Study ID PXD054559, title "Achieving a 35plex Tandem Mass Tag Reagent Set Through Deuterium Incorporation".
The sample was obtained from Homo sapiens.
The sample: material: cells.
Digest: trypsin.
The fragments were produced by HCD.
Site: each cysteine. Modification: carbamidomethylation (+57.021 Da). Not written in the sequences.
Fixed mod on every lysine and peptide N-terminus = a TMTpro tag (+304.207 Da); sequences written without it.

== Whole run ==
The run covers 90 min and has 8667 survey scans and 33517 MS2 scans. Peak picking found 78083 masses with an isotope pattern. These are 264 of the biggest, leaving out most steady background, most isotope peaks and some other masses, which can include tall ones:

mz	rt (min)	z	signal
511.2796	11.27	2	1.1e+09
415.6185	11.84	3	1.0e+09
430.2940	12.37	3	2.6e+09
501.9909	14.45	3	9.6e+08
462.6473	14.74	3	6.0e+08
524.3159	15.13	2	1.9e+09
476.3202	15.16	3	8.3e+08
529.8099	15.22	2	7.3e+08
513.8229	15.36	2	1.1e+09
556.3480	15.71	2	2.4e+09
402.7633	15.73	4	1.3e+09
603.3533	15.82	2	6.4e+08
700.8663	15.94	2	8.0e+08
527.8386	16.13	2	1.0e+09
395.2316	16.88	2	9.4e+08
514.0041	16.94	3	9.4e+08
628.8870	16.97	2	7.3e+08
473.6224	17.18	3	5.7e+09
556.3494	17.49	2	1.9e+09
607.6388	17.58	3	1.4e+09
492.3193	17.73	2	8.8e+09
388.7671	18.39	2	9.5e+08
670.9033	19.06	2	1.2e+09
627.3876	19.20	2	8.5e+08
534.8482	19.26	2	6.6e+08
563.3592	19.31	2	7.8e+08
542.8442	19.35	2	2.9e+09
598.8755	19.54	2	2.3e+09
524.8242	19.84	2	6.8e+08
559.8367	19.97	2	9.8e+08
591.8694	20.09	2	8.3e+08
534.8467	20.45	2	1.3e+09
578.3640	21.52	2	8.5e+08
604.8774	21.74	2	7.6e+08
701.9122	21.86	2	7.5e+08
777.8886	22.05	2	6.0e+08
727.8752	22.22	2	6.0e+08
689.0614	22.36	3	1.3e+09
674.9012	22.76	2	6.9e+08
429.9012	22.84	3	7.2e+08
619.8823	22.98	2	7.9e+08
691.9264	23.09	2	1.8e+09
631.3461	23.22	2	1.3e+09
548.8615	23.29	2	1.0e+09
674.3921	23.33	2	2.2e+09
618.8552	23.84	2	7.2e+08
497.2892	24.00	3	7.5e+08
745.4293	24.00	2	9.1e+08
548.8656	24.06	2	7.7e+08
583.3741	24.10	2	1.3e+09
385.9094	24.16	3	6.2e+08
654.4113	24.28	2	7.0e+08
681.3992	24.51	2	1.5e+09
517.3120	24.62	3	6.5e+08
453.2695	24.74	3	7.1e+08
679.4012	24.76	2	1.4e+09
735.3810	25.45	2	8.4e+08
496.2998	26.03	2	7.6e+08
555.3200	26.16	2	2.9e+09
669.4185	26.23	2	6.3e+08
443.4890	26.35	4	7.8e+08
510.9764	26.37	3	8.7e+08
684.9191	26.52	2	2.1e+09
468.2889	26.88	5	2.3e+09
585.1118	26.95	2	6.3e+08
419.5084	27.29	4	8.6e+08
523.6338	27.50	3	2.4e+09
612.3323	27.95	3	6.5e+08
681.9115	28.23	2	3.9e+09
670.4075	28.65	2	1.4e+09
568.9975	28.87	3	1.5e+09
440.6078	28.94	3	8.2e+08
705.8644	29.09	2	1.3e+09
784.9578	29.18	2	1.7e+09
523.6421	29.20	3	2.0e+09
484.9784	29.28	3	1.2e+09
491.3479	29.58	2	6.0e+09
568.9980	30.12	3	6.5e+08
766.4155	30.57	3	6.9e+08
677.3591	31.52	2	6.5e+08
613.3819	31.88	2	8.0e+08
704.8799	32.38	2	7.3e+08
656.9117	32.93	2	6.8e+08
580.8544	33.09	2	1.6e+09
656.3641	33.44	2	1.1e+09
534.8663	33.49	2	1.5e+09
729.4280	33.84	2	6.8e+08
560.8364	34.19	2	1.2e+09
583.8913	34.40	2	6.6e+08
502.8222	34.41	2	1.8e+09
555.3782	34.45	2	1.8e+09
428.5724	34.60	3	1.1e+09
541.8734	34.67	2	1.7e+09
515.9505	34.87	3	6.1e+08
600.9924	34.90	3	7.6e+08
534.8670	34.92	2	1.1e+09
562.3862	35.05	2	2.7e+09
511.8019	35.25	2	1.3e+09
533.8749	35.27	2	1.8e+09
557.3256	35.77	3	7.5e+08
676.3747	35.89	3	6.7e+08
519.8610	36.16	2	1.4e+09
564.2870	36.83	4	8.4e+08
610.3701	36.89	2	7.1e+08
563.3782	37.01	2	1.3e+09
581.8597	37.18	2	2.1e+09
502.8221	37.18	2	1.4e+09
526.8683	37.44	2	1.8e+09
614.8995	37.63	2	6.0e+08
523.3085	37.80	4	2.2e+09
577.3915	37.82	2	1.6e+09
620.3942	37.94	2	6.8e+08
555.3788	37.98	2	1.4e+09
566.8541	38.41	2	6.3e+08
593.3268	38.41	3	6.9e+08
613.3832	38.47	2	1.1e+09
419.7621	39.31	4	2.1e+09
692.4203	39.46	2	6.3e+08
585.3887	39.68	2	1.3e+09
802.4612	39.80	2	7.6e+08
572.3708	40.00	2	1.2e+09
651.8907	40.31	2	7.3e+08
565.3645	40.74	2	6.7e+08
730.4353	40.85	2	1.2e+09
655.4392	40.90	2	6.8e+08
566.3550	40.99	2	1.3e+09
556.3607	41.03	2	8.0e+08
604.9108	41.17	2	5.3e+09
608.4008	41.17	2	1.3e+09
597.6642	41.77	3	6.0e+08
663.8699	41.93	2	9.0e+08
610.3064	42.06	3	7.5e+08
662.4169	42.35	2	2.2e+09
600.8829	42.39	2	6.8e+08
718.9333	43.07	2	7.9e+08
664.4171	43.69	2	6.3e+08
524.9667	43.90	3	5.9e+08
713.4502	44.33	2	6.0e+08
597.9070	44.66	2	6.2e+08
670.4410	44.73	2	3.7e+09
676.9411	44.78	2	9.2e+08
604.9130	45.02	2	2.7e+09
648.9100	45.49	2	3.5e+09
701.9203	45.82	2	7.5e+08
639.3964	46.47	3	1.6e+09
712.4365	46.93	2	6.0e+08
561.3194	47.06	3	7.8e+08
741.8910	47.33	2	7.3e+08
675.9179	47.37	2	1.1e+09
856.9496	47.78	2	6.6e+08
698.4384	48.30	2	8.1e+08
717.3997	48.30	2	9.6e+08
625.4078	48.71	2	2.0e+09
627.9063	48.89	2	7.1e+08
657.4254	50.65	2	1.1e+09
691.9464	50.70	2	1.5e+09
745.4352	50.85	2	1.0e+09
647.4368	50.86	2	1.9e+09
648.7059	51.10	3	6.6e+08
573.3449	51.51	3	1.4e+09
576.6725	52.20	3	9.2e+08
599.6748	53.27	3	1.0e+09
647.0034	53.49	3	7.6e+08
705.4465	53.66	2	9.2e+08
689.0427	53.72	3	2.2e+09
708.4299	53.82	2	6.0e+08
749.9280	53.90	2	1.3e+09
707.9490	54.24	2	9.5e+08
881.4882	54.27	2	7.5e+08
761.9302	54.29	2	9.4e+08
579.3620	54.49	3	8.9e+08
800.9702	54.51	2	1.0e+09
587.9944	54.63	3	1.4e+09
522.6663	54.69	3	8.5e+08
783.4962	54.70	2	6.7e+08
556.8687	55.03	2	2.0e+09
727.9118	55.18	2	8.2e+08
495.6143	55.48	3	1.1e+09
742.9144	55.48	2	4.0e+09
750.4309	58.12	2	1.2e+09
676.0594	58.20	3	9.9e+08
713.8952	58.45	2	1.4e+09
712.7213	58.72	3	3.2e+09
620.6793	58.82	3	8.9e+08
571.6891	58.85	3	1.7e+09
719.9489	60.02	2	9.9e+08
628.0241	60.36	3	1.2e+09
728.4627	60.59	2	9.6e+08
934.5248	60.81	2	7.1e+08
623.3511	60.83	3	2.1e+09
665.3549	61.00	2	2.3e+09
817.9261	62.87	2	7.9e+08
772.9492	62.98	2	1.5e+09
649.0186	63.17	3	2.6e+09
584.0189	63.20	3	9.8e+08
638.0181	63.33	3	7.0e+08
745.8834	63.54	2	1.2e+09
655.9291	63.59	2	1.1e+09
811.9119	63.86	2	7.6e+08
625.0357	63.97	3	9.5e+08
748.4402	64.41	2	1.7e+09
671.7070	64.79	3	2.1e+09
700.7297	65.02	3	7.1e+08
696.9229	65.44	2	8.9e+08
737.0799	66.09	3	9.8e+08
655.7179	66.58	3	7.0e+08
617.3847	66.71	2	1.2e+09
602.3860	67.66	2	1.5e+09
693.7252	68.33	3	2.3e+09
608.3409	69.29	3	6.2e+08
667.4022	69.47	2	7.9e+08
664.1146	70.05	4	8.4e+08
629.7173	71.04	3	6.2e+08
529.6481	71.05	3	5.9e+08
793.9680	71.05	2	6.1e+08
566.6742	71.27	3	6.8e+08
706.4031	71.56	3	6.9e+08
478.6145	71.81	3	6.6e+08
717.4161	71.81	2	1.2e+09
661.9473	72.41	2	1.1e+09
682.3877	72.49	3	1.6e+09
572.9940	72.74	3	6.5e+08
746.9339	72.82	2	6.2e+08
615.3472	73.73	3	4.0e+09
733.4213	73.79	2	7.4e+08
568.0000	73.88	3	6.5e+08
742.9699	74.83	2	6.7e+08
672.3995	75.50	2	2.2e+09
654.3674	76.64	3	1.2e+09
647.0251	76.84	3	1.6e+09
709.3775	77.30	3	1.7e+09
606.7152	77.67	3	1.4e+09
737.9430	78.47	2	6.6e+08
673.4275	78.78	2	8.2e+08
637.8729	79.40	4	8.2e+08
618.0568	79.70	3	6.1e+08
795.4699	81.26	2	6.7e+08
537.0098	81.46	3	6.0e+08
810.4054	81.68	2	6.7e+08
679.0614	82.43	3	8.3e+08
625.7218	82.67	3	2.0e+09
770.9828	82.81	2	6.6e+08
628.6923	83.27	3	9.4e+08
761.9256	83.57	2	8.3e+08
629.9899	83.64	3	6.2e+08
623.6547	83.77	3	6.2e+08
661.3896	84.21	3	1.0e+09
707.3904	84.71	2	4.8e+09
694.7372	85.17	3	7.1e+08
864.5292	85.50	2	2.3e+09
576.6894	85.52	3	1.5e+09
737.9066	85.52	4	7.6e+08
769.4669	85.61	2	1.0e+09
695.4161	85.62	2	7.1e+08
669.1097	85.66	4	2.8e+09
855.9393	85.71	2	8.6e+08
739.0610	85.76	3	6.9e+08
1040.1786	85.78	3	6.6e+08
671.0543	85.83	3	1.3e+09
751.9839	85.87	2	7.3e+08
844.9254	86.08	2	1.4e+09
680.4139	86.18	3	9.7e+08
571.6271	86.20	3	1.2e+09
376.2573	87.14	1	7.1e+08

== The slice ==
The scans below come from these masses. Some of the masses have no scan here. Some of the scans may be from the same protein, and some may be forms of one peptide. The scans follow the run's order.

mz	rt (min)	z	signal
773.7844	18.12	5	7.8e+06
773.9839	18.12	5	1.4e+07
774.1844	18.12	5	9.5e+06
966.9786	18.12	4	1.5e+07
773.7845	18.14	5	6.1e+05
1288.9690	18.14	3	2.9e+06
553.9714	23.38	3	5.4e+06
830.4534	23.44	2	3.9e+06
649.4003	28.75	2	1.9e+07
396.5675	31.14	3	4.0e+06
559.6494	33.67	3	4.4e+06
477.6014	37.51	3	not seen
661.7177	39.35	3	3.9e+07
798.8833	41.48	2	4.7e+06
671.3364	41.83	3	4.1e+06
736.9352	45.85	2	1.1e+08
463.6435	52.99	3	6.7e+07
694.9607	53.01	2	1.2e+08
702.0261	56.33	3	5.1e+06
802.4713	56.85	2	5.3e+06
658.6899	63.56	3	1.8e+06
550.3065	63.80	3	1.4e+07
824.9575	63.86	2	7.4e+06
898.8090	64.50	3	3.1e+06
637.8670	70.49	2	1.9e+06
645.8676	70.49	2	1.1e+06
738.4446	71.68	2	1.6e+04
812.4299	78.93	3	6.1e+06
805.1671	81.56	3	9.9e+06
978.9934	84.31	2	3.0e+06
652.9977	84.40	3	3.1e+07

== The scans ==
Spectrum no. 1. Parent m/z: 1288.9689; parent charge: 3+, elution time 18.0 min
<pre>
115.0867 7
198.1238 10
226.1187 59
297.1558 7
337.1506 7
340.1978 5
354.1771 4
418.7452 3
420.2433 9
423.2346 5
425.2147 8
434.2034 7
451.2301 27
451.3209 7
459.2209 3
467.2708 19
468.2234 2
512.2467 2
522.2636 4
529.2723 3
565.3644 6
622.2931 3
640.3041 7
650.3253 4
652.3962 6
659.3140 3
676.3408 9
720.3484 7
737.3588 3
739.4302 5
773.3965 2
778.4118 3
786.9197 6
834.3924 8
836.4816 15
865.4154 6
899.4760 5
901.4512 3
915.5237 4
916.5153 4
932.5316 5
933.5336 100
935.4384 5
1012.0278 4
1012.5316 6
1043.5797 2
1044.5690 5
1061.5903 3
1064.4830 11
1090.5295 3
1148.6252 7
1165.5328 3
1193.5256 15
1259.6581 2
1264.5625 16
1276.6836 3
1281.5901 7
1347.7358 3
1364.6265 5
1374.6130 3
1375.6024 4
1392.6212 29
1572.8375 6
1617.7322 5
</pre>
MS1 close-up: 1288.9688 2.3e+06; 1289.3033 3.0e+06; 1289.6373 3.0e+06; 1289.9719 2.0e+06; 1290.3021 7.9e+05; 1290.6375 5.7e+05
Top hit: DGGGENTEEAQPQPQPQPQPQAQSQPPSSNK
Confidence in the match: firm
Protein: Serine/threonine-protein phosphatase 2A 56 kDa regulatory subunit delta isoform (PPP2R5D, Q14738)
Peak assignments:
- 198.1238: QP-CO internal
- 226.1187: QP internal
- 297.1558: AQP internal
- 354.1771: QPQ internal
- 418.7452: y5++
- 420.2433: b1
- 425.2147: AQPQ internal
- 451.2301: QPQP internal
- 451.3209: y1
- 467.2708: y6++
- 512.2467: PQAQS internal
- 565.3644: y2
- 640.3041: PQAQSQ internal
- 650.3253: PQPQAQ internal
- 652.3962: y3
- 676.3408: PQPQPQ internal
- 720.3484: b5
- 739.4302: y4
- 778.4118: y12-NH3++
- 786.9197: y12++
- 834.3924: b6
- 836.4816: y5
- 899.4760: y14++
- 915.5237: y6-H2O
- 916.5153: y6-NH3
- 933.5336: y6
- 935.4384: b7
- 1012.0278: y16++
- 1012.5316: y16++ M+1
- 1043.5797: y7-H2O
- 1044.5690: y7-NH3
- 1061.5903: y7
- 1064.4830: b8
- 1148.6252: y8
- 1165.5328: a9
- 1193.5256: b9
- 1259.6581: y9-NH3
- 1264.5625: b10
- 1276.6836: y9
- 1364.6265: a11
- 1374.6130: b11-H2O
- 1375.6024: b11-NH3
- 1392.6212: b11
- 1572.8375: y12
- 1617.7322: b13

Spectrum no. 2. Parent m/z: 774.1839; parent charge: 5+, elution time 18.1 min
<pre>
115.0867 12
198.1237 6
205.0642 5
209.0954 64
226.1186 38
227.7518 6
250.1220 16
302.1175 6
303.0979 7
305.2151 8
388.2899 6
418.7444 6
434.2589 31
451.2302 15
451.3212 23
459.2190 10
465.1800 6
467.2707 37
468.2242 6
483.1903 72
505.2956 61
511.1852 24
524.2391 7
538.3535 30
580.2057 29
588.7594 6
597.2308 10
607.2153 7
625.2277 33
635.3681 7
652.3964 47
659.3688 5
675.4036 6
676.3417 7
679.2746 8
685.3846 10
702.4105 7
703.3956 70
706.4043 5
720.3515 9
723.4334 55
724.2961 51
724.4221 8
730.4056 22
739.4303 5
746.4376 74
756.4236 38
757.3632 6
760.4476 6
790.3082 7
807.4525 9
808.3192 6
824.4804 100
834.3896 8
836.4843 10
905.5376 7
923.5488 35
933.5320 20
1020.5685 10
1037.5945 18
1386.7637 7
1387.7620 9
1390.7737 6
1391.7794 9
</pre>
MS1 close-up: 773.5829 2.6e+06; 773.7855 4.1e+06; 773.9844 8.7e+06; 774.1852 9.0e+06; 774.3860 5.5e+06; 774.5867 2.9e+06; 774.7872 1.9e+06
Top hit: DGGGENTEEAQPQPQPQPQPQAQSQPPSSNK at M+2
Confidence in the match: speculative
Protein: Serine/threonine-protein phosphatase 2A 56 kDa regulatory subunit delta isoform (PPP2R5D, Q14738), if the peptide is right
Peak assignments:
- 305.2151: whole tag
- 418.7444: y5++
- 451.3212: y1
- 467.2707: y6++
- 635.3681: y3-NH3
- 652.3964: y3
- 720.3515: b5
- 739.4303: y4
- 834.3896: b6
- 836.4843: y5
- 933.5320: y6

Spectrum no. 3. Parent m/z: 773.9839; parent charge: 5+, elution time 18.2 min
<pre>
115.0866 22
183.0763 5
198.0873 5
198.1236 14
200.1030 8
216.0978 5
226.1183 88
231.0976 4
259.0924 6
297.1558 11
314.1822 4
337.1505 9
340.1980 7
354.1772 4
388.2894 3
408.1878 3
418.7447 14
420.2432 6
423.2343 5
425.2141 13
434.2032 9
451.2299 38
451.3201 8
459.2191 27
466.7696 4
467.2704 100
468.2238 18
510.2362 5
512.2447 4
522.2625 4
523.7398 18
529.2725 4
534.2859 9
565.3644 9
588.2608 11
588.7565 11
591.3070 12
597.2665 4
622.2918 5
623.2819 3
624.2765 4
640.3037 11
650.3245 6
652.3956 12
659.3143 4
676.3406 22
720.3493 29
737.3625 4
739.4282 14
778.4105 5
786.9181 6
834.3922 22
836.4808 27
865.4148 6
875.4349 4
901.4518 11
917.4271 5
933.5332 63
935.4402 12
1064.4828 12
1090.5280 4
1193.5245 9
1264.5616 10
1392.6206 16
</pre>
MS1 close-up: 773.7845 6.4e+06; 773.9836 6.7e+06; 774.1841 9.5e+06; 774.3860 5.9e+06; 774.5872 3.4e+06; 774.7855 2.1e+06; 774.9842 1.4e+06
Top hit: DGGGENTEEAQPQPQPQPQPQAQSQPPSSNK at M+1
Confidence in the match: good
Protein: Serine/threonine-protein phosphatase 2A 56 kDa regulatory subunit delta isoform (PPP2R5D, Q14738)
Peak assignments:
- 198.0873: NT-H2O internal
- 198.1236: QP-CO internal
- 200.1030: AQ internal
- 216.0978: NT internal
- 226.1183: QP internal
- 231.0976: TE internal
- 259.0924: EE internal
- 297.1558: AQP internal
- 354.1772: QPQ internal
- 418.7447: y5++
- 420.2432: b1
- 425.2141: AQPQ internal
- 451.2299: QPQP internal
- 451.3201: y1
- 467.2704: y6++
- 512.2447: PQAQS internal
- 534.2859: b3
- 565.3644: y2
- 591.3070: b4
- 640.3037: PQAQSQ internal
- 650.3245: PQPQAQ internal
- 652.3956: y3
- 676.3406: PQPQPQ internal
- 720.3493: b5
- 739.4282: y4
- 778.4105: y12-NH3++
- 786.9181: y12++
- 834.3922: b6
- 836.4808: y5
- 917.4271: b7-H2O
- 933.5332: y6
- 935.4402: b7
- 1064.4828: b8
- 1193.5245: b9
- 1264.5616: b10
- 1392.6206: b11

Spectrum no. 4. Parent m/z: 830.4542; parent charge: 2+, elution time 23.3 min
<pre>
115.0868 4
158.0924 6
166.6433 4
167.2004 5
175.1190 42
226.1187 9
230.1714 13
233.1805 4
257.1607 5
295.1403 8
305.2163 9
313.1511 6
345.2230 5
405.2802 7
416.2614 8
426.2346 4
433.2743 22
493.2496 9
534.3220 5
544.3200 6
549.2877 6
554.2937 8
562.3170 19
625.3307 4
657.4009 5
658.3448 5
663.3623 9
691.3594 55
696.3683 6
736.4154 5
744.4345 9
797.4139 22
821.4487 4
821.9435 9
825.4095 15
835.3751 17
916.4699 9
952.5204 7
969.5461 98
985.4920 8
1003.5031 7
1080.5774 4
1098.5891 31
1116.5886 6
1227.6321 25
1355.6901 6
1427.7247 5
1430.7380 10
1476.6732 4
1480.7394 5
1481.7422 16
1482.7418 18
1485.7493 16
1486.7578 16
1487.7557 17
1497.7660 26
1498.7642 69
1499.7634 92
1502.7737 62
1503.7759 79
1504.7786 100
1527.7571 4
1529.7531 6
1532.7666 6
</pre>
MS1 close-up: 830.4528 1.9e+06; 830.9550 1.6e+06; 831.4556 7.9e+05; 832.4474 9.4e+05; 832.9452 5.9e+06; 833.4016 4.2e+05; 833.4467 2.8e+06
Top hit: QEEPQSLQAAVR
Confidence in the match: firm
Protein: Protein PML (PML, P29590)
Peak assignments:
- 158.0924: y1-NH3
- 175.1190: y1
- 257.1607: y2-NH3
- 295.1403: PQS-H2O internal
- 305.2163: whole tag
- 313.1511: PQS internal
- 345.2230: y3
- 405.2802: a1
- 416.2614: y4
- 426.2346: PQSL internal
- 433.2743: b1
- 534.3220: a2
- 544.3200: y5
- 554.2937: PQSLQ internal
- 562.3170: b2
- 625.3307: PQSLQA internal
- 657.4009: y6
- 663.3623: a3
- 691.3594: b3
- 744.4345: y7
- 821.4487: precursor-H2O++
- 821.9435: precursor-NH3++
- 916.4699: b5
- 952.5204: y9-NH3
- 969.5461: y9
- 985.4920: b6-H2O
- 1003.5031: b6
- 1080.5774: y10-H2O
- 1098.5891: y10
- 1116.5886: b7
- 1227.6321: y11

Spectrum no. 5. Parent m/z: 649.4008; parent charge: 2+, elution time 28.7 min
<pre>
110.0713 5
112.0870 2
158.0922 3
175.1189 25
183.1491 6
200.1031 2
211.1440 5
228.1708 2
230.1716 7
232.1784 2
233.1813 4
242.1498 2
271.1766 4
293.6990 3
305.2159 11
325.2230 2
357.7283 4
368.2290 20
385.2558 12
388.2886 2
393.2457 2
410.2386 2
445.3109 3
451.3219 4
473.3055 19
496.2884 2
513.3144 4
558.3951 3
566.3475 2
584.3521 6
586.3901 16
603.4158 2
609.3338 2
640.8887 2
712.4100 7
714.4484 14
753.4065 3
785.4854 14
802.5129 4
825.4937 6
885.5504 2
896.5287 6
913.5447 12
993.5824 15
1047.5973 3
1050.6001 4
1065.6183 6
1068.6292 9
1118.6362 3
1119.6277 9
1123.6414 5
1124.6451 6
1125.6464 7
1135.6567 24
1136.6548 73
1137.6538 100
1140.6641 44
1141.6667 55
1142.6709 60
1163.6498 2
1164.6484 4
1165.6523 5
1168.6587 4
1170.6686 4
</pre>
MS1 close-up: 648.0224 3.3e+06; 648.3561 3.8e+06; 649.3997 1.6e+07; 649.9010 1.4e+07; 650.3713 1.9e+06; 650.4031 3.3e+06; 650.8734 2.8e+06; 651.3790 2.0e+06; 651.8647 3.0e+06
Top hit: PALQAQPLR
Confidence in the match: firm
Protein: Histone-lysine N-methyltransferase EHMT1 (EHMT1, Q9H9B1)
Peak assignments:
- 112.0870: immonium R-NH3
- 158.0922: y1-NH3
- 175.1189: y1
- 271.1766: y2-NH3
- 305.2159: whole tag
- 368.2290: y3-NH3
- 385.2558: y3
- 410.2386: AQPL internal
- 445.3109: a2
- 473.3055: b2
- 496.2884: y4-NH3
- 513.3144: y4
- 558.3951: a3
- 584.3521: y5
- 586.3901: b3
- 640.8887: precursor-NH3++
- 712.4100: y6
- 714.4484: b4
- 785.4854: b5
- 825.4937: y7
- 885.5504: a6
- 896.5287: y8
- 913.5447: b6

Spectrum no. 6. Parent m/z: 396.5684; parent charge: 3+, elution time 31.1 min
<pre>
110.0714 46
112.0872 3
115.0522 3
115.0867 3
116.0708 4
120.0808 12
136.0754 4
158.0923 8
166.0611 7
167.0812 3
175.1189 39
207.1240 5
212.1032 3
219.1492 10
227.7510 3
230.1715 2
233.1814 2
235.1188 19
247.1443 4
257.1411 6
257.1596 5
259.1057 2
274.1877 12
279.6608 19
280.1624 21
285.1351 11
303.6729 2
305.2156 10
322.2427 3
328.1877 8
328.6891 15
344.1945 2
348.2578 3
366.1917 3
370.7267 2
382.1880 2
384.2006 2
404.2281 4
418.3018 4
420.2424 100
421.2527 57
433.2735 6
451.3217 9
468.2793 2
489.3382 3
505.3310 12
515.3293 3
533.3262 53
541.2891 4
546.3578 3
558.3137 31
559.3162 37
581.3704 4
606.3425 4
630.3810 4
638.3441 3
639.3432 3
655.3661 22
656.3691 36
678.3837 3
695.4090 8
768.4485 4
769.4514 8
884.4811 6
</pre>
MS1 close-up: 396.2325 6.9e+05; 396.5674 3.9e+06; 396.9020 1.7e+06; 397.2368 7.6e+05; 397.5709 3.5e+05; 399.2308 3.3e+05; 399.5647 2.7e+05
Top hit: DLPHFVR
Confidence in the match: firm
Protein: Polyribonucleotide 5'-hydroxyl-kinase Clp1 (CLP1, Q92989)
Peak assignments:
- 110.0714: immonium H
- 112.0872: immonium R-NH3
- 120.0808: immonium F
- 158.0923: y1-NH3
- 175.1189: y1
- 207.1240: PH-CO internal
- 219.1492: FV-CO internal
- 235.1188: PH internal
- 247.1443: FV internal
- 257.1411: HF-CO internal
- 257.1596: y2-NH3
- 274.1877: y2
- 279.6608: y4++
- 285.1351: HF internal
- 305.2156: whole tag
- 328.1877: y5++
- 382.1880: PHF internal
- 384.2006: HFV internal
- 404.2281: y3-NH3
- 420.2424: b1
- 421.2527: y3
- 505.3310: a2
- 533.3262: b2
- 541.2891: y4-NH3
- 558.3137: y4
- 630.3810: b3
- 638.3441: y5-NH3
- 655.3661: y5
- 768.4485: y6

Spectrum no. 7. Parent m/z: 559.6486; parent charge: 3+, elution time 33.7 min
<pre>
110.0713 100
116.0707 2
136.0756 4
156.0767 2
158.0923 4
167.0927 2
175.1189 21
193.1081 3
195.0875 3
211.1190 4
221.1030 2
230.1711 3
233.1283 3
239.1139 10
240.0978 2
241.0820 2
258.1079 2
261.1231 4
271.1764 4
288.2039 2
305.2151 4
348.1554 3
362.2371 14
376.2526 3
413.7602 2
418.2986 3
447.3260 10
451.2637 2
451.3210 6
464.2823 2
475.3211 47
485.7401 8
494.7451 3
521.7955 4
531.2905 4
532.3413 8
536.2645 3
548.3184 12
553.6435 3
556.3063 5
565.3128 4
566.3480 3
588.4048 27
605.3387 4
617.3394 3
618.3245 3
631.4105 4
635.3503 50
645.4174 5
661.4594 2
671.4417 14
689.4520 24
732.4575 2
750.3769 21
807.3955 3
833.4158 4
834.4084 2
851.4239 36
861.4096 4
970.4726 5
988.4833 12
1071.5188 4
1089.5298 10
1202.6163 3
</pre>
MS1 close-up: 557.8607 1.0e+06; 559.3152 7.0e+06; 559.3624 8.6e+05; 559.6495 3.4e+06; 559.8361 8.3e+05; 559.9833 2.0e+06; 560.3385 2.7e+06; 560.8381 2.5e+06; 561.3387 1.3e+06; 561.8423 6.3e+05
Top hit: GLITHTDSPYIR
Confidence in the match: firm
Protein: Pre-mRNA-splicing factor 38B (PRPF38B, Q5VTL8)
Peak assignments:
- 110.0713: immonium H
- 136.0756: immonium Y
- 158.0923: y1-NH3
- 175.1189: y1
- 211.1190: TH-CO internal
- 221.1030: TH-H2O internal
- 233.1283: PY-CO internal
- 239.1139: TH internal
- 261.1231: PY internal
- 271.1764: y2-NH3
- 288.2039: y2
- 305.2151: whole tag
- 348.1554: SPY internal
- 362.2371: b1
- 413.7602: b5++
- 447.3260: a2
- 451.2637: y3
- 464.2823: b6++
- 475.3211: b2
- 485.7401: y8-H2O++
- 494.7451: y8++
- 521.7955: b7++
- 531.2905: y4-NH3
- 536.2645: y9-H2O++
- 548.3184: y4
- 553.6435: precursor-H2O+++
- 556.3063: b8-H2O++
- 565.3128: b8++
- 588.4048: b3
- 617.3394: y5-H2O
- 618.3245: y5-NH3
- 635.3503: y5
- 661.4594: a4
- 671.4417: b4-H2O
- 689.4520: b4
- 750.3769: y6
- 833.4158: y7-H2O
- 851.4239: y7
- 970.4726: y8-H2O
- 988.4833: y8
- 1071.5188: y9-H2O
- 1089.5298: y9
- 1202.6163: y10

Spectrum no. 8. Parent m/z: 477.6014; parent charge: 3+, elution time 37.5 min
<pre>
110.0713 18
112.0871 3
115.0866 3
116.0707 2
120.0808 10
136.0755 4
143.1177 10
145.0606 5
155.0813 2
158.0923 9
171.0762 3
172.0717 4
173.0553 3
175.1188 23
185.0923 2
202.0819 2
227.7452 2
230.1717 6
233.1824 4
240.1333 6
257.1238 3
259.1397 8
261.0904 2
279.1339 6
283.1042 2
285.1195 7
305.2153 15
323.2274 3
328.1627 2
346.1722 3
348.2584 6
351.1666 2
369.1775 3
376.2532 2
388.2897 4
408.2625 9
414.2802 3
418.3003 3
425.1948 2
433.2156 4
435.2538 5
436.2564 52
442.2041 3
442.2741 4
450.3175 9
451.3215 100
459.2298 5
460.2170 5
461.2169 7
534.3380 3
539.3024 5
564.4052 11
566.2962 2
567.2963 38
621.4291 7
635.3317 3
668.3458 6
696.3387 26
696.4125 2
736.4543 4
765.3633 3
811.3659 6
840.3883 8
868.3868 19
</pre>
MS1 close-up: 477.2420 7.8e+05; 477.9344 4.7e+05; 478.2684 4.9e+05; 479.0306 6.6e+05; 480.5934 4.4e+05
Top hit: none found

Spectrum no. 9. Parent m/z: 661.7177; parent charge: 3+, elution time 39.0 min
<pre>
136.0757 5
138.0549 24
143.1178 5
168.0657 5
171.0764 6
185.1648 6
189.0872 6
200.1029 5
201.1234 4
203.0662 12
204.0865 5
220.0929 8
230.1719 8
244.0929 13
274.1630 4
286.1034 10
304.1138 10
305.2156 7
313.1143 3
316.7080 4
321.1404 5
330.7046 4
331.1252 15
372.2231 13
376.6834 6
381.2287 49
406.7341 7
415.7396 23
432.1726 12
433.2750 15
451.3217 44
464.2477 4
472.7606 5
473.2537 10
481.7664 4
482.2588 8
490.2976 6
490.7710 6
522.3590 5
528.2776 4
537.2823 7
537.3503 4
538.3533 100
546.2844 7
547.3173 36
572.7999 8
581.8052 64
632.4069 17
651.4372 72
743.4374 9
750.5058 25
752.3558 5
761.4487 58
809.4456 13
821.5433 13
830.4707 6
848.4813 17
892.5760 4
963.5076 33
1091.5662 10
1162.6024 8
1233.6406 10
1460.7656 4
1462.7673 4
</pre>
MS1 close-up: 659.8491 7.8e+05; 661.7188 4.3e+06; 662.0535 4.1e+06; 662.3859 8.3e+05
Top hit: QGGITSDQAAVISK
Confidence in the match: firm
Protein: COMM domain-containing protein 1 (COMMD1, Q8N668)
Peak assignments:
- 171.0764: TS-H2O internal
- 189.0872: TS internal
- 200.1029: QA internal
- 201.1234: IS internal
- 203.0662: SD internal
- 244.0929: DQ internal
- 286.1034: TSD-H2O internal
- 304.1138: TSD internal
- 305.2156: whole tag
- 313.1143: SDQ-H2O internal
- 331.1252: SDQ internal
- 432.1726: TSDQ internal
- 433.2750: b1
- 451.3217: y1
- 490.2976: b2
- 538.3533: y2
- 547.3173: b3
- 651.4372: y3
- 743.4374: b5-H2O
- 750.5058: y4
- 761.4487: b5
- 821.5433: y5
- 830.4707: b6-H2O
- 848.4813: b6
- 892.5760: y6
- 963.5076: b7
- 1091.5662: b8
- 1162.6024: b9
- 1233.6406: b10

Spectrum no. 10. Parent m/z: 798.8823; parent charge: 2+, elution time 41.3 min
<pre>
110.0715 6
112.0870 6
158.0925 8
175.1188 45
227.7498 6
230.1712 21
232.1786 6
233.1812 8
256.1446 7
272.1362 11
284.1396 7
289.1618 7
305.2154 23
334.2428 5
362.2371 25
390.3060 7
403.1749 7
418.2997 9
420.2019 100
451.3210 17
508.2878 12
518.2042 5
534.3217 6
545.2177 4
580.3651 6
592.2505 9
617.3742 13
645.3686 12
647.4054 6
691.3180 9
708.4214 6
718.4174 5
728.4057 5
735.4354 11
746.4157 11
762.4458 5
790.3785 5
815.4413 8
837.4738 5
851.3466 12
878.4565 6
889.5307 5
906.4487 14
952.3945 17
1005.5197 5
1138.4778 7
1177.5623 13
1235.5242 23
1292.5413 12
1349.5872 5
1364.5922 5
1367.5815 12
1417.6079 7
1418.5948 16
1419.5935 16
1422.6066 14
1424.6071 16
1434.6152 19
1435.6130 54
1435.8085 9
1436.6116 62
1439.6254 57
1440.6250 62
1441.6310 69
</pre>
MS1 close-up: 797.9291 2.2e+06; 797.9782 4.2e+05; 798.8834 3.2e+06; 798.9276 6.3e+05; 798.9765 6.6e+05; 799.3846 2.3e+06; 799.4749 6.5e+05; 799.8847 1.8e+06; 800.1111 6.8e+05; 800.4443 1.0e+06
Top hit: GPWTCVGDMNR
Confidence in the match: firm
Protein: Deoxyribonuclease-2-alpha (DNASE2, O00115)
Peak assignments:
- 112.0870: immonium R-NH3
- 158.0925: y1-NH3
- 175.1188: y1
- 272.1362: y2-NH3
- 289.1618: y2
- 305.2154: whole tag
- 334.2428: a1
- 362.2371: b1
- 403.1749: y3-NH3
- 420.2019: y3
- 518.2042: y4-NH3
- 545.2177: PWTC internal
- 592.2505: y5
- 617.3742: a3
- 645.3686: b3
- 691.3180: y6
- 718.4174: a4
- 728.4057: b4-H2O
- 746.4157: b4
- 851.3466: y7
- 878.4565: a5
- 906.4487: b5
- 952.3945: y8
- 1005.5197: b6
- 1138.4778: y9
- 1177.5623: b8
- 1235.5242: y10

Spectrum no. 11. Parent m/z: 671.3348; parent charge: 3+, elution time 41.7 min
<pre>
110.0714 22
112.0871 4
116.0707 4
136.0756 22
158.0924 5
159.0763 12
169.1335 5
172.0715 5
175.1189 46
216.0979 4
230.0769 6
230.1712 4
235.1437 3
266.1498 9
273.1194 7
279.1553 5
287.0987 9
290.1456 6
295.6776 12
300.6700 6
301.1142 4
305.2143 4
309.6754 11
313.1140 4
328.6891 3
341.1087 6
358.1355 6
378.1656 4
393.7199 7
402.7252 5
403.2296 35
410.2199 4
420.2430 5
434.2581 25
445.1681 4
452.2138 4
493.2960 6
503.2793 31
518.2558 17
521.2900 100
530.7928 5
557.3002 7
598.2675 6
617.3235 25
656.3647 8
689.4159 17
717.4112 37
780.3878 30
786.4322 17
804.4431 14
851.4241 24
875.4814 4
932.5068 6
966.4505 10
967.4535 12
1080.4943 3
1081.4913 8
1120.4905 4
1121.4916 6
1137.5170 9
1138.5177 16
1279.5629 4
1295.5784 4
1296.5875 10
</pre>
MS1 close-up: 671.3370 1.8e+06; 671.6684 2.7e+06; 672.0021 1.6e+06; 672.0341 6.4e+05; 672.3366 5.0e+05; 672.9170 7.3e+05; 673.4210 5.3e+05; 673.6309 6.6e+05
Top hit: ESPVSAGNDAYVDLDR
Confidence in the match: firm
Protein: Protein Hook homolog 3 (HOOK3, Q86VS8)
Peak assignments:
- 112.0871: immonium R-NH3
- 136.0756: immonium Y
- 158.0924: y1-NH3
- 159.0763: SA internal
- 172.0715: GN internal
- 175.1189: y1
- 216.0979: SAG internal
- 230.0769: ND internal
- 273.1194: y2-NH3
- 287.0987: GND internal
- 290.1456: y2
- 301.1142: NDA internal
- 305.2143: whole tag
- 358.1355: AGND internal
- 378.1656: YVD internal
- 403.2296: y3
- 434.2581: b1
- 493.2960: a2
- 503.2793: b2-H2O
- 518.2558: y4
- 521.2900: b2
- 617.3235: y5
- 689.4159: a4
- 717.4112: b4
- 780.3878: y6
- 786.4322: b5-H2O
- 804.4431: b5
- 851.4241: y7
- 875.4814: b6
- 932.5068: b7
- 966.4505: y8
- 967.4535: y8 M+1
- 1080.4943: y9
- 1120.4905: y10-NH3
- 1137.5170: y10
- 1295.5784: y12

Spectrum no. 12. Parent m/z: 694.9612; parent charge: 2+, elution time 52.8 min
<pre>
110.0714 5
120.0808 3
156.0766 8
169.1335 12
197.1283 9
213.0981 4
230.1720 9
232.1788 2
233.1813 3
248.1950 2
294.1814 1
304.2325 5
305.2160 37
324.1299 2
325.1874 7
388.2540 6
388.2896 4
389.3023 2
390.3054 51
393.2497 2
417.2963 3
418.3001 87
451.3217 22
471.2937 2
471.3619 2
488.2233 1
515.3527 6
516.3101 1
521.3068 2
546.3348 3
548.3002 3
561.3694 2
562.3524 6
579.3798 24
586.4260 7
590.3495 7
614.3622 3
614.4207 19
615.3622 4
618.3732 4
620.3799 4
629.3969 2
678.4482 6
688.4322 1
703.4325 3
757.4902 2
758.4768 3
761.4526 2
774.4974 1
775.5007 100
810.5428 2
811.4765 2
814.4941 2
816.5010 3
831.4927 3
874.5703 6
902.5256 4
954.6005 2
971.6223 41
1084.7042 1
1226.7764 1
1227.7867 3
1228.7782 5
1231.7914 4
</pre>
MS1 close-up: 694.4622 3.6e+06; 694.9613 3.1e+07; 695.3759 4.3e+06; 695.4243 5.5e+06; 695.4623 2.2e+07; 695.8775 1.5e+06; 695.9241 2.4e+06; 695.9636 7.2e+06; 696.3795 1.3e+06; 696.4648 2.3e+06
Top hit: IPVPVQK
Confidence in the match: firm
Protein: Pre-mRNA-splicing factor 38B (PRPF38B, Q5VTL8)
Peak assignments:
- 169.1335: PV-CO internal
- 197.1283: PV internal
- 294.1814: PVP internal
- 305.2160: whole tag
- 325.1874: PVQ internal
- 388.2540: y4++
- 390.3054: a1
- 393.2497: PVPV internal
- 418.3001: b1
- 451.3217: y1
- 515.3527: b2
- 521.3068: PVPVQ internal
- 561.3694: y2-H2O
- 562.3524: y2-NH3
- 579.3798: y2
- 586.4260: a3
- 614.4207: b3
- 678.4482: y3
- 757.4902: y4-H2O
- 758.4768: y4-NH3
- 775.5007: y4
- 810.5428: b5
- 874.5703: y5
- 954.6005: y6-NH3
- 971.6223: y6

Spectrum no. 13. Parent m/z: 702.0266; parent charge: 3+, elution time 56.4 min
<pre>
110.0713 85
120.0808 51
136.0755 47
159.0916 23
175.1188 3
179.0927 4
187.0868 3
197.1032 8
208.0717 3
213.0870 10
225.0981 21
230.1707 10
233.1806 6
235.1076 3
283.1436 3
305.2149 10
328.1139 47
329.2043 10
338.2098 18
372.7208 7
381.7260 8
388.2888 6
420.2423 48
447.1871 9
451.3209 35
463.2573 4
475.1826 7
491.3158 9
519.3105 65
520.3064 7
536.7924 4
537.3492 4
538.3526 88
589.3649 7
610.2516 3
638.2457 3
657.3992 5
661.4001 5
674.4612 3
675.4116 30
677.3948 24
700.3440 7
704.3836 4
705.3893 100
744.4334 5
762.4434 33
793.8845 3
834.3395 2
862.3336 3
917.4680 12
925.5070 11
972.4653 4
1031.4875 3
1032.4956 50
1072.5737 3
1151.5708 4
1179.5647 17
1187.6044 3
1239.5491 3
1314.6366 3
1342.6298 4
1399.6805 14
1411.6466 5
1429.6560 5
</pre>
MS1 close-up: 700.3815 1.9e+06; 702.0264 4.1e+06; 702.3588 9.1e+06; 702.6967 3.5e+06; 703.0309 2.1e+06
Top hit: DVWPDDFYSHSK
Confidence in the match: firm
Protein: N-acetylglucosamine-1-phosphotransferase subunits alpha/beta (GNPTAB, Q3T906)
Peak assignments:
- 110.0713: immonium H
- 120.0808: immonium F
- 136.0755: immonium Y
- 159.0916: immonium W
- 197.1032: SH-CO internal
- 213.0870: PD internal
- 225.0981: SH internal
- 305.2149: whole tag
- 328.1139: PDD internal
- 329.2043: y3-H2O++
- 338.2098: y3++
- 372.7208: y4-H2O++
- 381.7260: y4++
- 420.2423: b1
- 451.3209: y1
- 463.2573: y5++
- 475.1826: PDDF internal
- 491.3158: a2
- 519.3105: b2
- 536.7924: y6++
- 538.3526: y2
- 638.2457: PDDFY internal
- 657.3992: y3-H2O
- 675.4116: y3
- 677.3948: a3
- 700.3440: y9++
- 705.3893: b3
- 744.4334: y4-H2O
- 762.4434: y4
- 917.4680: b5
- 925.5070: y5
- 1032.4956: b6
- 1072.5737: y6
- 1151.5708: a7
- 1179.5647: b7
- 1187.6044: y7
- 1314.6366: a8
- 1342.6298: b8
- 1399.6805: y9
- 1411.6466: b9-H2O
- 1429.6560: b9

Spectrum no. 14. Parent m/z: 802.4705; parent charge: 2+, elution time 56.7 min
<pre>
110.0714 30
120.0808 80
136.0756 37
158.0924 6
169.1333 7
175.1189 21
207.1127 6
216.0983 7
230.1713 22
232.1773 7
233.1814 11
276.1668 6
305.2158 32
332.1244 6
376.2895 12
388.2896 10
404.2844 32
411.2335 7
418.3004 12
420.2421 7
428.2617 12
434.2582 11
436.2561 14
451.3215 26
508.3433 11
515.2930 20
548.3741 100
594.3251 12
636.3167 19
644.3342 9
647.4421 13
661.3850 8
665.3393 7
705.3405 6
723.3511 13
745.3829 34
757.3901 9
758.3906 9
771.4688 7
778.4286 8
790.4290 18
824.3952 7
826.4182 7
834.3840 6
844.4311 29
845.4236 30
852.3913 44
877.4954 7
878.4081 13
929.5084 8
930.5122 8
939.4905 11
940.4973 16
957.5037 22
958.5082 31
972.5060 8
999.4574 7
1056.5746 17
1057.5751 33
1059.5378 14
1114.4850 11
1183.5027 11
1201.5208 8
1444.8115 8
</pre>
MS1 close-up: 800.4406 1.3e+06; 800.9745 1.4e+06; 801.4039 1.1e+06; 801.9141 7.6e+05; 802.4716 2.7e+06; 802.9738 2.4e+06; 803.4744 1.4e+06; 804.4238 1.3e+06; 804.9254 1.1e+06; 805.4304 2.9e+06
Top hit: MGTYSLVPK
Confidence in the match: firm
Protein: Histone-lysine N-methyltransferase EHMT1 (EHMT1, Q9H9B1)
Peak assignments:
- 136.0756: immonium Y
- 305.2158: whole tag
- 436.2561: b1
- 451.3215: y1
- 548.3741: y2
- 594.3251: b3
- 647.4421: y3
- 757.3901: b4
- 826.4182: b5-H2O
- 929.5084: a6
- 930.5122: a6 M+1
- 939.4905: b6-H2O
- 957.5037: b6
- 1056.5746: b7

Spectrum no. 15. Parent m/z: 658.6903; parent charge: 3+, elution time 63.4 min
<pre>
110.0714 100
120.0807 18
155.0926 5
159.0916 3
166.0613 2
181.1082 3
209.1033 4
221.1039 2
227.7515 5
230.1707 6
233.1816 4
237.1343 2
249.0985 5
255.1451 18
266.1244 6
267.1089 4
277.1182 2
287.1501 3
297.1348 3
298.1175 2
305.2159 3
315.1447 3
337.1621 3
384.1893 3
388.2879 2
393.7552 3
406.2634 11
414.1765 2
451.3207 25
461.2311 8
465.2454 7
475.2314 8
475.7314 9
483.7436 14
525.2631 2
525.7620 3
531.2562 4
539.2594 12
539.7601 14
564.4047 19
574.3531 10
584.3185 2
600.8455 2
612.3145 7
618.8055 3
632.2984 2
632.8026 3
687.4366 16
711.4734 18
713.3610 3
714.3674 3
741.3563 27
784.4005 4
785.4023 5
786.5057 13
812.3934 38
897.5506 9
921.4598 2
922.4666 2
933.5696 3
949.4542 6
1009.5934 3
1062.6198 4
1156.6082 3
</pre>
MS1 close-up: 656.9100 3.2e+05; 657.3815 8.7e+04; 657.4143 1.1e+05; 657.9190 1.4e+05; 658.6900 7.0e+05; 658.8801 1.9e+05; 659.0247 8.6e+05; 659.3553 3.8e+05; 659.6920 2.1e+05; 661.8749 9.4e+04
Top hit: CFEAHQWFLK
Confidence in the match: firm
Protein: Protein PML (PML, P29590)
Peak assignments:
- 110.0714: immonium H
- 120.0807: immonium F
- 159.0916: immonium W
- 181.1082: AH-CO internal
- 209.1033: AH internal
- 266.1244: HQ internal
- 277.1182: FE internal
- 287.1501: QW-CO internal
- 305.2159: whole tag
- 315.1447: QW internal
- 337.1621: AHQ internal
- 451.3207: y1
- 465.2454: b1
- 475.2314: b5++
- 475.7314: b5++ M+1
- 539.2594: b6++
- 539.7601: b6++ M+1
- 564.4047: y2
- 584.3185: a2
- 612.3145: b2
- 632.2984: b7++
- 632.8026: b7++ M+1
- 711.4734: y3
- 713.3610: a3
- 741.3563: b3
- 784.4005: a4
- 812.3934: b4
- 897.5506: y4
- 921.4598: a5
- 922.4666: a5 M+1
- 949.4542: b5

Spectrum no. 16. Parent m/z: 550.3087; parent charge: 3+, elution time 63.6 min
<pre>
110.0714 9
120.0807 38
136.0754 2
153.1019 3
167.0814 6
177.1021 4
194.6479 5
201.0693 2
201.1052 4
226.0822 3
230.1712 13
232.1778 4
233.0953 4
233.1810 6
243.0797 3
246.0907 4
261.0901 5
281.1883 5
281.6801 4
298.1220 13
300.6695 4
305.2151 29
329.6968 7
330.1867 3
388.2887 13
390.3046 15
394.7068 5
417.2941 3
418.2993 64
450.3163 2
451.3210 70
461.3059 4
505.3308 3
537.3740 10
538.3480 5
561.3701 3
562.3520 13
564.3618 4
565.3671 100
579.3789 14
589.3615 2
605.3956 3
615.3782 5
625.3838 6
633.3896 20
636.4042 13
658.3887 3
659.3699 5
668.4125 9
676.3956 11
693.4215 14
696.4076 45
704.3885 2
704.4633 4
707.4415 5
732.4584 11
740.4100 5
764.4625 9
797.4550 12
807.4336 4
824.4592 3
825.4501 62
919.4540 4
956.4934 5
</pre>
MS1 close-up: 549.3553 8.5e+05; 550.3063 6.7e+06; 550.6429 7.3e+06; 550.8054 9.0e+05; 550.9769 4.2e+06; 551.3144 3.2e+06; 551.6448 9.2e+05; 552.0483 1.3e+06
Top hit: LFMEMNQK
Confidence in the match: firm
Protein: Serine/threonine-protein phosphatase 2A 56 kDa regulatory subunit delta isoform (PPP2R5D, Q14738) (or a close relative)
Peak assignments:
- 120.0807: immonium F
- 233.0953: ME-CO internal
- 243.0797: ME-H2O internal
- 246.0907: MN internal
- 261.0901: ME internal
- 281.6801: y2-NH3++
- 305.2151: whole tag
- 390.3046: a1
- 418.2993: b1
- 451.3210: y1
- 537.3740: a2
- 561.3701: y2-H2O
- 562.3520: y2-NH3
- 565.3671: b2
- 579.3789: y2
- 668.4125: a3
- 676.3956: y3-NH3
- 693.4215: y3
- 696.4076: b3
- 797.4550: a4
- 807.4336: b4-H2O
- 824.4592: y4
- 825.4501: b4
- 956.4934: b5

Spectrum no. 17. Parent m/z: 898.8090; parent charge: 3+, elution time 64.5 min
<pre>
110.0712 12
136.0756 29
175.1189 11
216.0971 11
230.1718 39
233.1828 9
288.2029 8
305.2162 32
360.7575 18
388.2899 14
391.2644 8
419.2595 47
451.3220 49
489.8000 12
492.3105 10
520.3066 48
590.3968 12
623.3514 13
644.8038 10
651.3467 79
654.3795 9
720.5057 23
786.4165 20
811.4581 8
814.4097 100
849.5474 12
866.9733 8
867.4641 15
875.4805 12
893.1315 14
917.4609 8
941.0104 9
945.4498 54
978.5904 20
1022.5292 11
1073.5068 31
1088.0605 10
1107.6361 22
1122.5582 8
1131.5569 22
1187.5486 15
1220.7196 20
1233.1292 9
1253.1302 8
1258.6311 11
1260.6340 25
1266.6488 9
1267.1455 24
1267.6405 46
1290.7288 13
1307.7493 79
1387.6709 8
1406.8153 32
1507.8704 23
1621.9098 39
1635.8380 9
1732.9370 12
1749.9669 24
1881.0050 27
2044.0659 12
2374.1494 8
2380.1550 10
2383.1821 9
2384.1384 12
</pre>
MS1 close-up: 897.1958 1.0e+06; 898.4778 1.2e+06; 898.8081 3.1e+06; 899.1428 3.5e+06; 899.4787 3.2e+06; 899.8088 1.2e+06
Top hit: NTMYMQNTVSLEEELRK
Confidence in the match: firm
Protein: Protein Hook homolog 3 (HOOK3, Q86VS8)
Peak assignments:
- 136.0756: immonium Y
- 216.0971: NT internal
- 305.2162: whole tag
- 360.7575: y3++
- 391.2644: a1
- 419.2595: b1
- 451.3220: y1
- 489.8000: y5++
- 492.3105: a2
- 520.3066: b2
- 590.3968: y2-NH3
- 623.3514: a3
- 651.3467: b3
- 654.3795: y8++
- 720.5057: y3
- 786.4165: a4
- 811.4581: y11++
- 814.4097: b4
- 849.5474: y4
- 866.9733: y12-NH3++
- 875.4805: y12++
- 893.1315: precursor-NH3+++
- 917.4609: a5
- 941.0104: y13++
- 945.4498: b5
- 978.5904: y5
- 1022.5292: y14++
- 1073.5068: b6
- 1088.0605: y15++
- 1107.6361: y6
- 1122.5582: b16++
- 1187.5486: b7
- 1220.7196: y7
- 1290.7288: y8-NH3
- 1307.7493: y8
- 1387.6709: b9
- 1406.8153: y9
- 1507.8704: y10
- 1621.9098: y11
- 1732.9370: y12-NH3
- 1749.9669: y12
- 1881.0050: y13
- 2044.0659: y14

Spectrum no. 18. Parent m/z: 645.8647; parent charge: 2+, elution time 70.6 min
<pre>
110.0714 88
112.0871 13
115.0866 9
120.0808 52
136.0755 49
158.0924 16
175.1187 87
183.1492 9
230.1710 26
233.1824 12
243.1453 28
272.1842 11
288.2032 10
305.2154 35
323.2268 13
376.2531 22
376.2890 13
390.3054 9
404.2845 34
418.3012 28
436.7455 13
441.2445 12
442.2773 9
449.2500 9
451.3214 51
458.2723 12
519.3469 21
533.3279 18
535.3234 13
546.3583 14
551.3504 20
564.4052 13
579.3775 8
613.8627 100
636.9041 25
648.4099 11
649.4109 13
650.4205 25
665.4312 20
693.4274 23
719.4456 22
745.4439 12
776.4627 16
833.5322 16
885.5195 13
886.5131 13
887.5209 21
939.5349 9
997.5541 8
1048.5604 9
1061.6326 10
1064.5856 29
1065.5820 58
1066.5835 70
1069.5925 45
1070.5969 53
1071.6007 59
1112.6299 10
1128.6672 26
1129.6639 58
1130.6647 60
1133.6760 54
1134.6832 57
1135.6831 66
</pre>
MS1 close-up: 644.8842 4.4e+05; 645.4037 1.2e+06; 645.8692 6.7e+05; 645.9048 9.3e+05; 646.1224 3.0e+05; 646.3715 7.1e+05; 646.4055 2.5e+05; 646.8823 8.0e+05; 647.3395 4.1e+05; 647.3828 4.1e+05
Top hit: ALGFM[Oxidation]YIR
Confidence in the match: firm
Protein: Pre-mRNA-splicing factor 38B (PRPF38B, Q5VTL8)
Peak assignments:
- 112.0871: immonium R-NH3
- 120.0808: immonium F
- 136.0755: immonium Y
- 158.0924: y1-NH3
- 175.1187: y1
- 288.2032: y2
- 305.2154: whole tag
- 376.2531: b1
- 546.3583: b3
- 613.8627: precursor-CH4SO++
- 665.4312: a4
- 693.4274: b4
- 776.4627: b5-CH4SO

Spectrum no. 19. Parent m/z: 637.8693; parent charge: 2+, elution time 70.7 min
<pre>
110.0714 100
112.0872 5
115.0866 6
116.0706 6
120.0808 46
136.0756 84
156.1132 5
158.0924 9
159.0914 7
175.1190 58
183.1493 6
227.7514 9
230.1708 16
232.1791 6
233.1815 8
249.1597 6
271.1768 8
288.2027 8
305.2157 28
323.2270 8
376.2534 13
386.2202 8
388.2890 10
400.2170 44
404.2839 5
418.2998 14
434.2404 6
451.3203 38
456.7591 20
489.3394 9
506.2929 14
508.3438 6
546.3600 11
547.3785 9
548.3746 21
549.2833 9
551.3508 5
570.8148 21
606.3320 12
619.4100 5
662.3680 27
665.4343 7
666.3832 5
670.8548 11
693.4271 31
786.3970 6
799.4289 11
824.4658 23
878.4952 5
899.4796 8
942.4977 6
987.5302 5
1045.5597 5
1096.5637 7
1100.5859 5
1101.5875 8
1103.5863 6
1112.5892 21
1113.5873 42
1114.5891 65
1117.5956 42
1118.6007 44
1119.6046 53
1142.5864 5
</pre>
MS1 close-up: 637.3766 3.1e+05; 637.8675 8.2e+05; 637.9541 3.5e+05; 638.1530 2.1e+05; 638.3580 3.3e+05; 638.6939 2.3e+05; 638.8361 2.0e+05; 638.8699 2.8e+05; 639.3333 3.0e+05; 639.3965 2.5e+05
Against scan 18, this peptide measures about 15.99 Da lighter. Shared peaks include scan 18's b1, b3, b4, y1 and y2.
Top hit: ALGFMYIR
Confidence in the match: firm
Protein: Pre-mRNA-splicing factor 38B (PRPF38B, Q5VTL8)
Peak assignments:
- 112.0872: immonium R-NH3
- 120.0808: immonium F
- 136.0756: immonium Y
- 158.0924: y1-NH3
- 175.1190: y1
- 271.1768: y2-NH3
- 288.2027: y2
- 305.2157: whole tag
- 376.2534: b1
- 434.2404: y3-NH3
- 489.3394: b2
- 546.3600: b3
- 665.4343: a4
- 693.4271: b4
- 786.3970: y6
- 824.4658: b5
- 899.4796: y7
- 987.5302: b6

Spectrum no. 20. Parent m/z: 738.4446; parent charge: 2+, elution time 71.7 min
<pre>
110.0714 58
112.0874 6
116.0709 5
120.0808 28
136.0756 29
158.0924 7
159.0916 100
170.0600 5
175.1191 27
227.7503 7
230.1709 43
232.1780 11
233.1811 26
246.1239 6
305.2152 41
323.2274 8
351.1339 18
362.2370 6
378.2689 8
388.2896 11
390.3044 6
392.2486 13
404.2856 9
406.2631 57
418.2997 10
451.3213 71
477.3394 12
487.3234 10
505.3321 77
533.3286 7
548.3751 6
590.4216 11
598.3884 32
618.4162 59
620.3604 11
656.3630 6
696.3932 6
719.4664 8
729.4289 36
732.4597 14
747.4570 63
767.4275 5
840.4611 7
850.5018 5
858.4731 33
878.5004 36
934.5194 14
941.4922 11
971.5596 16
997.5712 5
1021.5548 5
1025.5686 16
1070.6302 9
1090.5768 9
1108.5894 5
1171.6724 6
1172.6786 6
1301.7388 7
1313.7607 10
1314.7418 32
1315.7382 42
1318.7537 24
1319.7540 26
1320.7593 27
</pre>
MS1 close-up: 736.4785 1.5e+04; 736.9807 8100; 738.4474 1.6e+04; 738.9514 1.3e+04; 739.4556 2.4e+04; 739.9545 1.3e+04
Top hit: TVIEMFK
Confidence in the match: firm
Protein: Histone-lysine N-methyltransferase EHMT1 (EHMT1, Q9H9B1)
Peak assignments:
- 120.0808: immonium F
- 305.2152: whole tag
- 378.2689: a1
- 406.2631: b1
- 451.3213: y1
- 477.3394: a2
- 487.3234: b2-H2O
- 505.3321: b2
- 590.4216: a3
- 598.3884: y2
- 618.4162: b3
- 719.4664: a4
- 729.4289: y3
- 747.4570: b4
- 840.4611: y4-H2O
- 850.5018: a5
- 858.4731: y4
- 878.5004: b5
- 971.5596: y5
- 997.5712: a6
- 1025.5686: b6
- 1070.6302: y6

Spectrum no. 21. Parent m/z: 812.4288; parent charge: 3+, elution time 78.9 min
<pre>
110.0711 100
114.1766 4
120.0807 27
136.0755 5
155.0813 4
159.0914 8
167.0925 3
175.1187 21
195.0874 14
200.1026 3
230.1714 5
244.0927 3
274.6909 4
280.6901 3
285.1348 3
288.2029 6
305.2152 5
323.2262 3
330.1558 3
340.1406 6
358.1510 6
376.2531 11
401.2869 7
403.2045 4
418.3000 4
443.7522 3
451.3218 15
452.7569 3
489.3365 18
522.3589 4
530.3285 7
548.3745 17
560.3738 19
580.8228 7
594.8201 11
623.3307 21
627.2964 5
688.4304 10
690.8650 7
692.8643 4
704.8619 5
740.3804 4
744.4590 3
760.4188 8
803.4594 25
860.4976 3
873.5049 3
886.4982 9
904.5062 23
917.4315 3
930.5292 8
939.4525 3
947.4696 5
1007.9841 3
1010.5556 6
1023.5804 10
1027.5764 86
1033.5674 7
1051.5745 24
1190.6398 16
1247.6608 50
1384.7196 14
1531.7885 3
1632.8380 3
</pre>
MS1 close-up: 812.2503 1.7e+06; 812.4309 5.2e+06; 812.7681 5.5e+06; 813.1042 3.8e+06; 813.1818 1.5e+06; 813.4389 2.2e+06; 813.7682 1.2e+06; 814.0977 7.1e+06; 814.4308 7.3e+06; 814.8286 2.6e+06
Top hit: ALAQDTFHGYPGITEELLR
Confidence in the match: good
Protein: COMM domain-containing protein 1 (COMMD1, Q8N668)
Peak assignments:
- 110.0711: immonium H
- 120.0807: immonium F
- 136.0755: immonium Y
- 155.0813: PG internal
- 167.0925: HG-CO internal
- 175.1187: y1
- 195.0874: HG internal
- 200.1026: AQ internal
- 244.0927: QD internal
- 285.1348: FH internal
- 288.2029: y2
- 305.2152: whole tag
- 358.1510: HGY internal
- 376.2531: b1
- 401.2869: y3
- 489.3365: b2
- 530.3285: y4
- 560.3738: b3
- 594.8201: b8++
- 623.3307: b9++
- 627.2964: PGITEE internal
- 688.4304: b4
- 692.8643: y12++
- 704.8619: b10++
- 760.4188: y6
- 803.4594: b5
- 873.5049: y7
- 886.4982: b6-H2O
- 904.5062: b6
- 930.5292: y8
- 1010.5556: y9-NH3
- 1023.5804: a7
- 1027.5764: y9
- 1033.5674: b7-H2O
- 1051.5745: b7
- 1190.6398: y10
- 1247.6608: y11
- 1384.7196: y12
- 1531.7885: y13
- 1632.8380: y14

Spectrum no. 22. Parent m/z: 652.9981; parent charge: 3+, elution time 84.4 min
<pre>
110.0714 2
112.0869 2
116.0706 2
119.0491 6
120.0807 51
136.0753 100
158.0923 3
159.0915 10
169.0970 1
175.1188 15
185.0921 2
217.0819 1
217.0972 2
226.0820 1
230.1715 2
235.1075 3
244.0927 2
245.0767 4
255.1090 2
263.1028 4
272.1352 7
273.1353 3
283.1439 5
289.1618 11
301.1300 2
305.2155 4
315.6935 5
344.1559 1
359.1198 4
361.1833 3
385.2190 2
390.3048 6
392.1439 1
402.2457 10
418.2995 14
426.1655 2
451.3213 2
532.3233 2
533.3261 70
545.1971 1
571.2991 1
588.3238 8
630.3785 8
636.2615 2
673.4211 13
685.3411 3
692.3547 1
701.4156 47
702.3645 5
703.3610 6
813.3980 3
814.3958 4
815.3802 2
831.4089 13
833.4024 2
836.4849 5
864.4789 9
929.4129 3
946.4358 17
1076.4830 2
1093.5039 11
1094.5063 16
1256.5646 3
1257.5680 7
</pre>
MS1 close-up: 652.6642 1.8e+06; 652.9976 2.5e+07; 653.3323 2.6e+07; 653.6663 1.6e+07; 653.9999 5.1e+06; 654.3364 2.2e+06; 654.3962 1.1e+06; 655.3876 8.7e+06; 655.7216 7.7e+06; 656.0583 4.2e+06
Top hit: IDPAYFDENWLNR
Confidence in the match: firm
Protein: Protein Hook homolog 3 (HOOK3, Q86VS8)
Peak assignments:
- 112.0869: immonium R-NH3
- 120.0807: immonium F
- 136.0753: immonium Y
- 158.0923: y1-NH3
- 159.0915: immonium W
- 169.0970: PA internal
- 175.1188: y1
- 217.0819: DE-CO internal
- 226.0820: EN-H2O internal
- 235.1075: AY internal
- 244.0927: EN internal
- 245.0767: DE internal
- 263.1028: FD internal
- 272.1352: y2-NH3
- 273.1353: NW-CO internal
- 289.1618: y2
- 301.1300: NW internal
- 305.2155: whole tag
- 359.1198: DEN internal
- 385.2190: y3-NH3
- 390.3048: a1
- 392.1439: FDE internal
- 402.2457: y3
- 418.2995: b1
- 426.1655: YFD internal
- 533.3261: b2
- 545.1971: DENW internal
- 571.2991: y4-NH3
- 588.3238: y4
- 630.3785: b3
- 673.4211: a4
- 685.3411: y5-NH3
- 701.4156: b4
- 702.3645: y5
- 813.3980: y6-H2O
- 831.4089: y6
- 836.4849: a5
- 864.4789: b5
- 929.4129: y7-NH3
- 946.4358: y7
- 1076.4830: y8-NH3
- 1093.5039: y8
- 1256.5646: y9

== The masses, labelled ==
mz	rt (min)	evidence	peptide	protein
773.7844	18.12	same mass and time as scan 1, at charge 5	DGGGENTEEAQPQPQPQPQPQAQSQPPSSNK	PPP2R5D
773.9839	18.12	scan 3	DGGGENTEEAQPQPQPQPQPQAQSQPPSSNK at M+1	PPP2R5D
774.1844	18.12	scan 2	DGGGENTEEAQPQPQPQPQPQAQSQPPSSNK at M+2 (only a guess)	PPP2R5D, if the peptide is right
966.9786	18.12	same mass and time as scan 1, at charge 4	DGGGENTEEAQPQPQPQPQPQAQSQPPSSNK	PPP2R5D
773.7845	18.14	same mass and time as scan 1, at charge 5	DGGGENTEEAQPQPQPQPQPQAQSQPPSSNK	PPP2R5D
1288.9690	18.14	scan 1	DGGGENTEEAQPQPQPQPQPQAQSQPPSSNK	PPP2R5D
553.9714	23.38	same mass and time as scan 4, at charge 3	QEEPQSLQAAVR	PML
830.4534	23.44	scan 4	QEEPQSLQAAVR	PML
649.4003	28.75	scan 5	PALQAQPLR	EHMT1
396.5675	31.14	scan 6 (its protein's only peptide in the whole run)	DLPHFVR	CLP1 (rests on one peptide)
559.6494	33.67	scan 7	GLITHTDSPYIR	PRPF38B
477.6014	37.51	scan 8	no label	-
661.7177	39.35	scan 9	QGGITSDQAAVISK	COMMD1
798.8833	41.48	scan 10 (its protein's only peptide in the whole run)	GPWTCVGDMNR	DNASE2 (rests on one peptide)
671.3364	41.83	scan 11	ESPVSAGNDAYVDLDR	HOOK3
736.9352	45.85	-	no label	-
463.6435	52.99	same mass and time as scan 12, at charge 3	IPVPVQK	PRPF38B
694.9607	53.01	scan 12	IPVPVQK	PRPF38B
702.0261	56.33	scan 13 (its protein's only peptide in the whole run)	DVWPDDFYSHSK	GNPTAB (rests on one peptide)
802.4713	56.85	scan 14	MGTYSLVPK	EHMT1
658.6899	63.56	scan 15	CFEAHQWFLK	PML
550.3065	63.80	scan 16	LFMEMNQK	PPP2R5D (or a close relative)
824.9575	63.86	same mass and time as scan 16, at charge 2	LFMEMNQK	PPP2R5D (or a close relative)
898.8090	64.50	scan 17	NTMYMQNTVSLEEELRK	HOOK3
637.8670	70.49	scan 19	ALGFMYIR	PRPF38B
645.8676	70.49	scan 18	ALGFM[Oxidation]YIR	PRPF38B
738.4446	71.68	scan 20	TVIEMFK	EHMT1
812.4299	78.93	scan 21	ALAQDTFHGYPGITEELLR	COMMD1
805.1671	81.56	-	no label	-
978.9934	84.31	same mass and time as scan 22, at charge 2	IDPAYFDENWLNR	HOOK3
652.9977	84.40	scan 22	IDPAYFDENWLNR	HOOK3

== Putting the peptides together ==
- Scans 1, 3 and 16: 2 peptides of Serine/threonine-protein phosphatase 2A 56 kDa regulatory subunit delta isoform (PPP2R5D, Q14738). These scans cover residues 27-57 and 472-479 of its 602 residues. 1 of the peptides could also come from a close relative. Scan 2 may belong here too.
- Scans 4 and 15: 2 peptides of Protein PML (PML, P29590). These scans cover residues 151-160 and 361-372 of its 882 residues.
- Scans 5, 14 and 20: 3 peptides of Histone-lysine N-methyltransferase EHMT1 (EHMT1, Q9H9B1). These scans cover residues 130-138, 293-301 and 311-317 of its 1298 residues.
- Scans 7, 12, 18 and 19: 3 peptides of Pre-mRNA-splicing factor 38B (PRPF38B, Q5VTL8). These scans cover residues 147-166 and 221-227 of its 546 residues.
- Scans 9 and 21: 2 peptides of COMM domain-containing protein 1 (COMMD1, Q8N668). These scans cover residues 18-36 and 83-96 of its 190 residues.
- Scans 11, 17 and 22: 3 peptides of Protein Hook homolog 3 (HOOK3, Q86VS8). These scans cover residues 48-60, 161-176 and 344-360 of its 718 residues.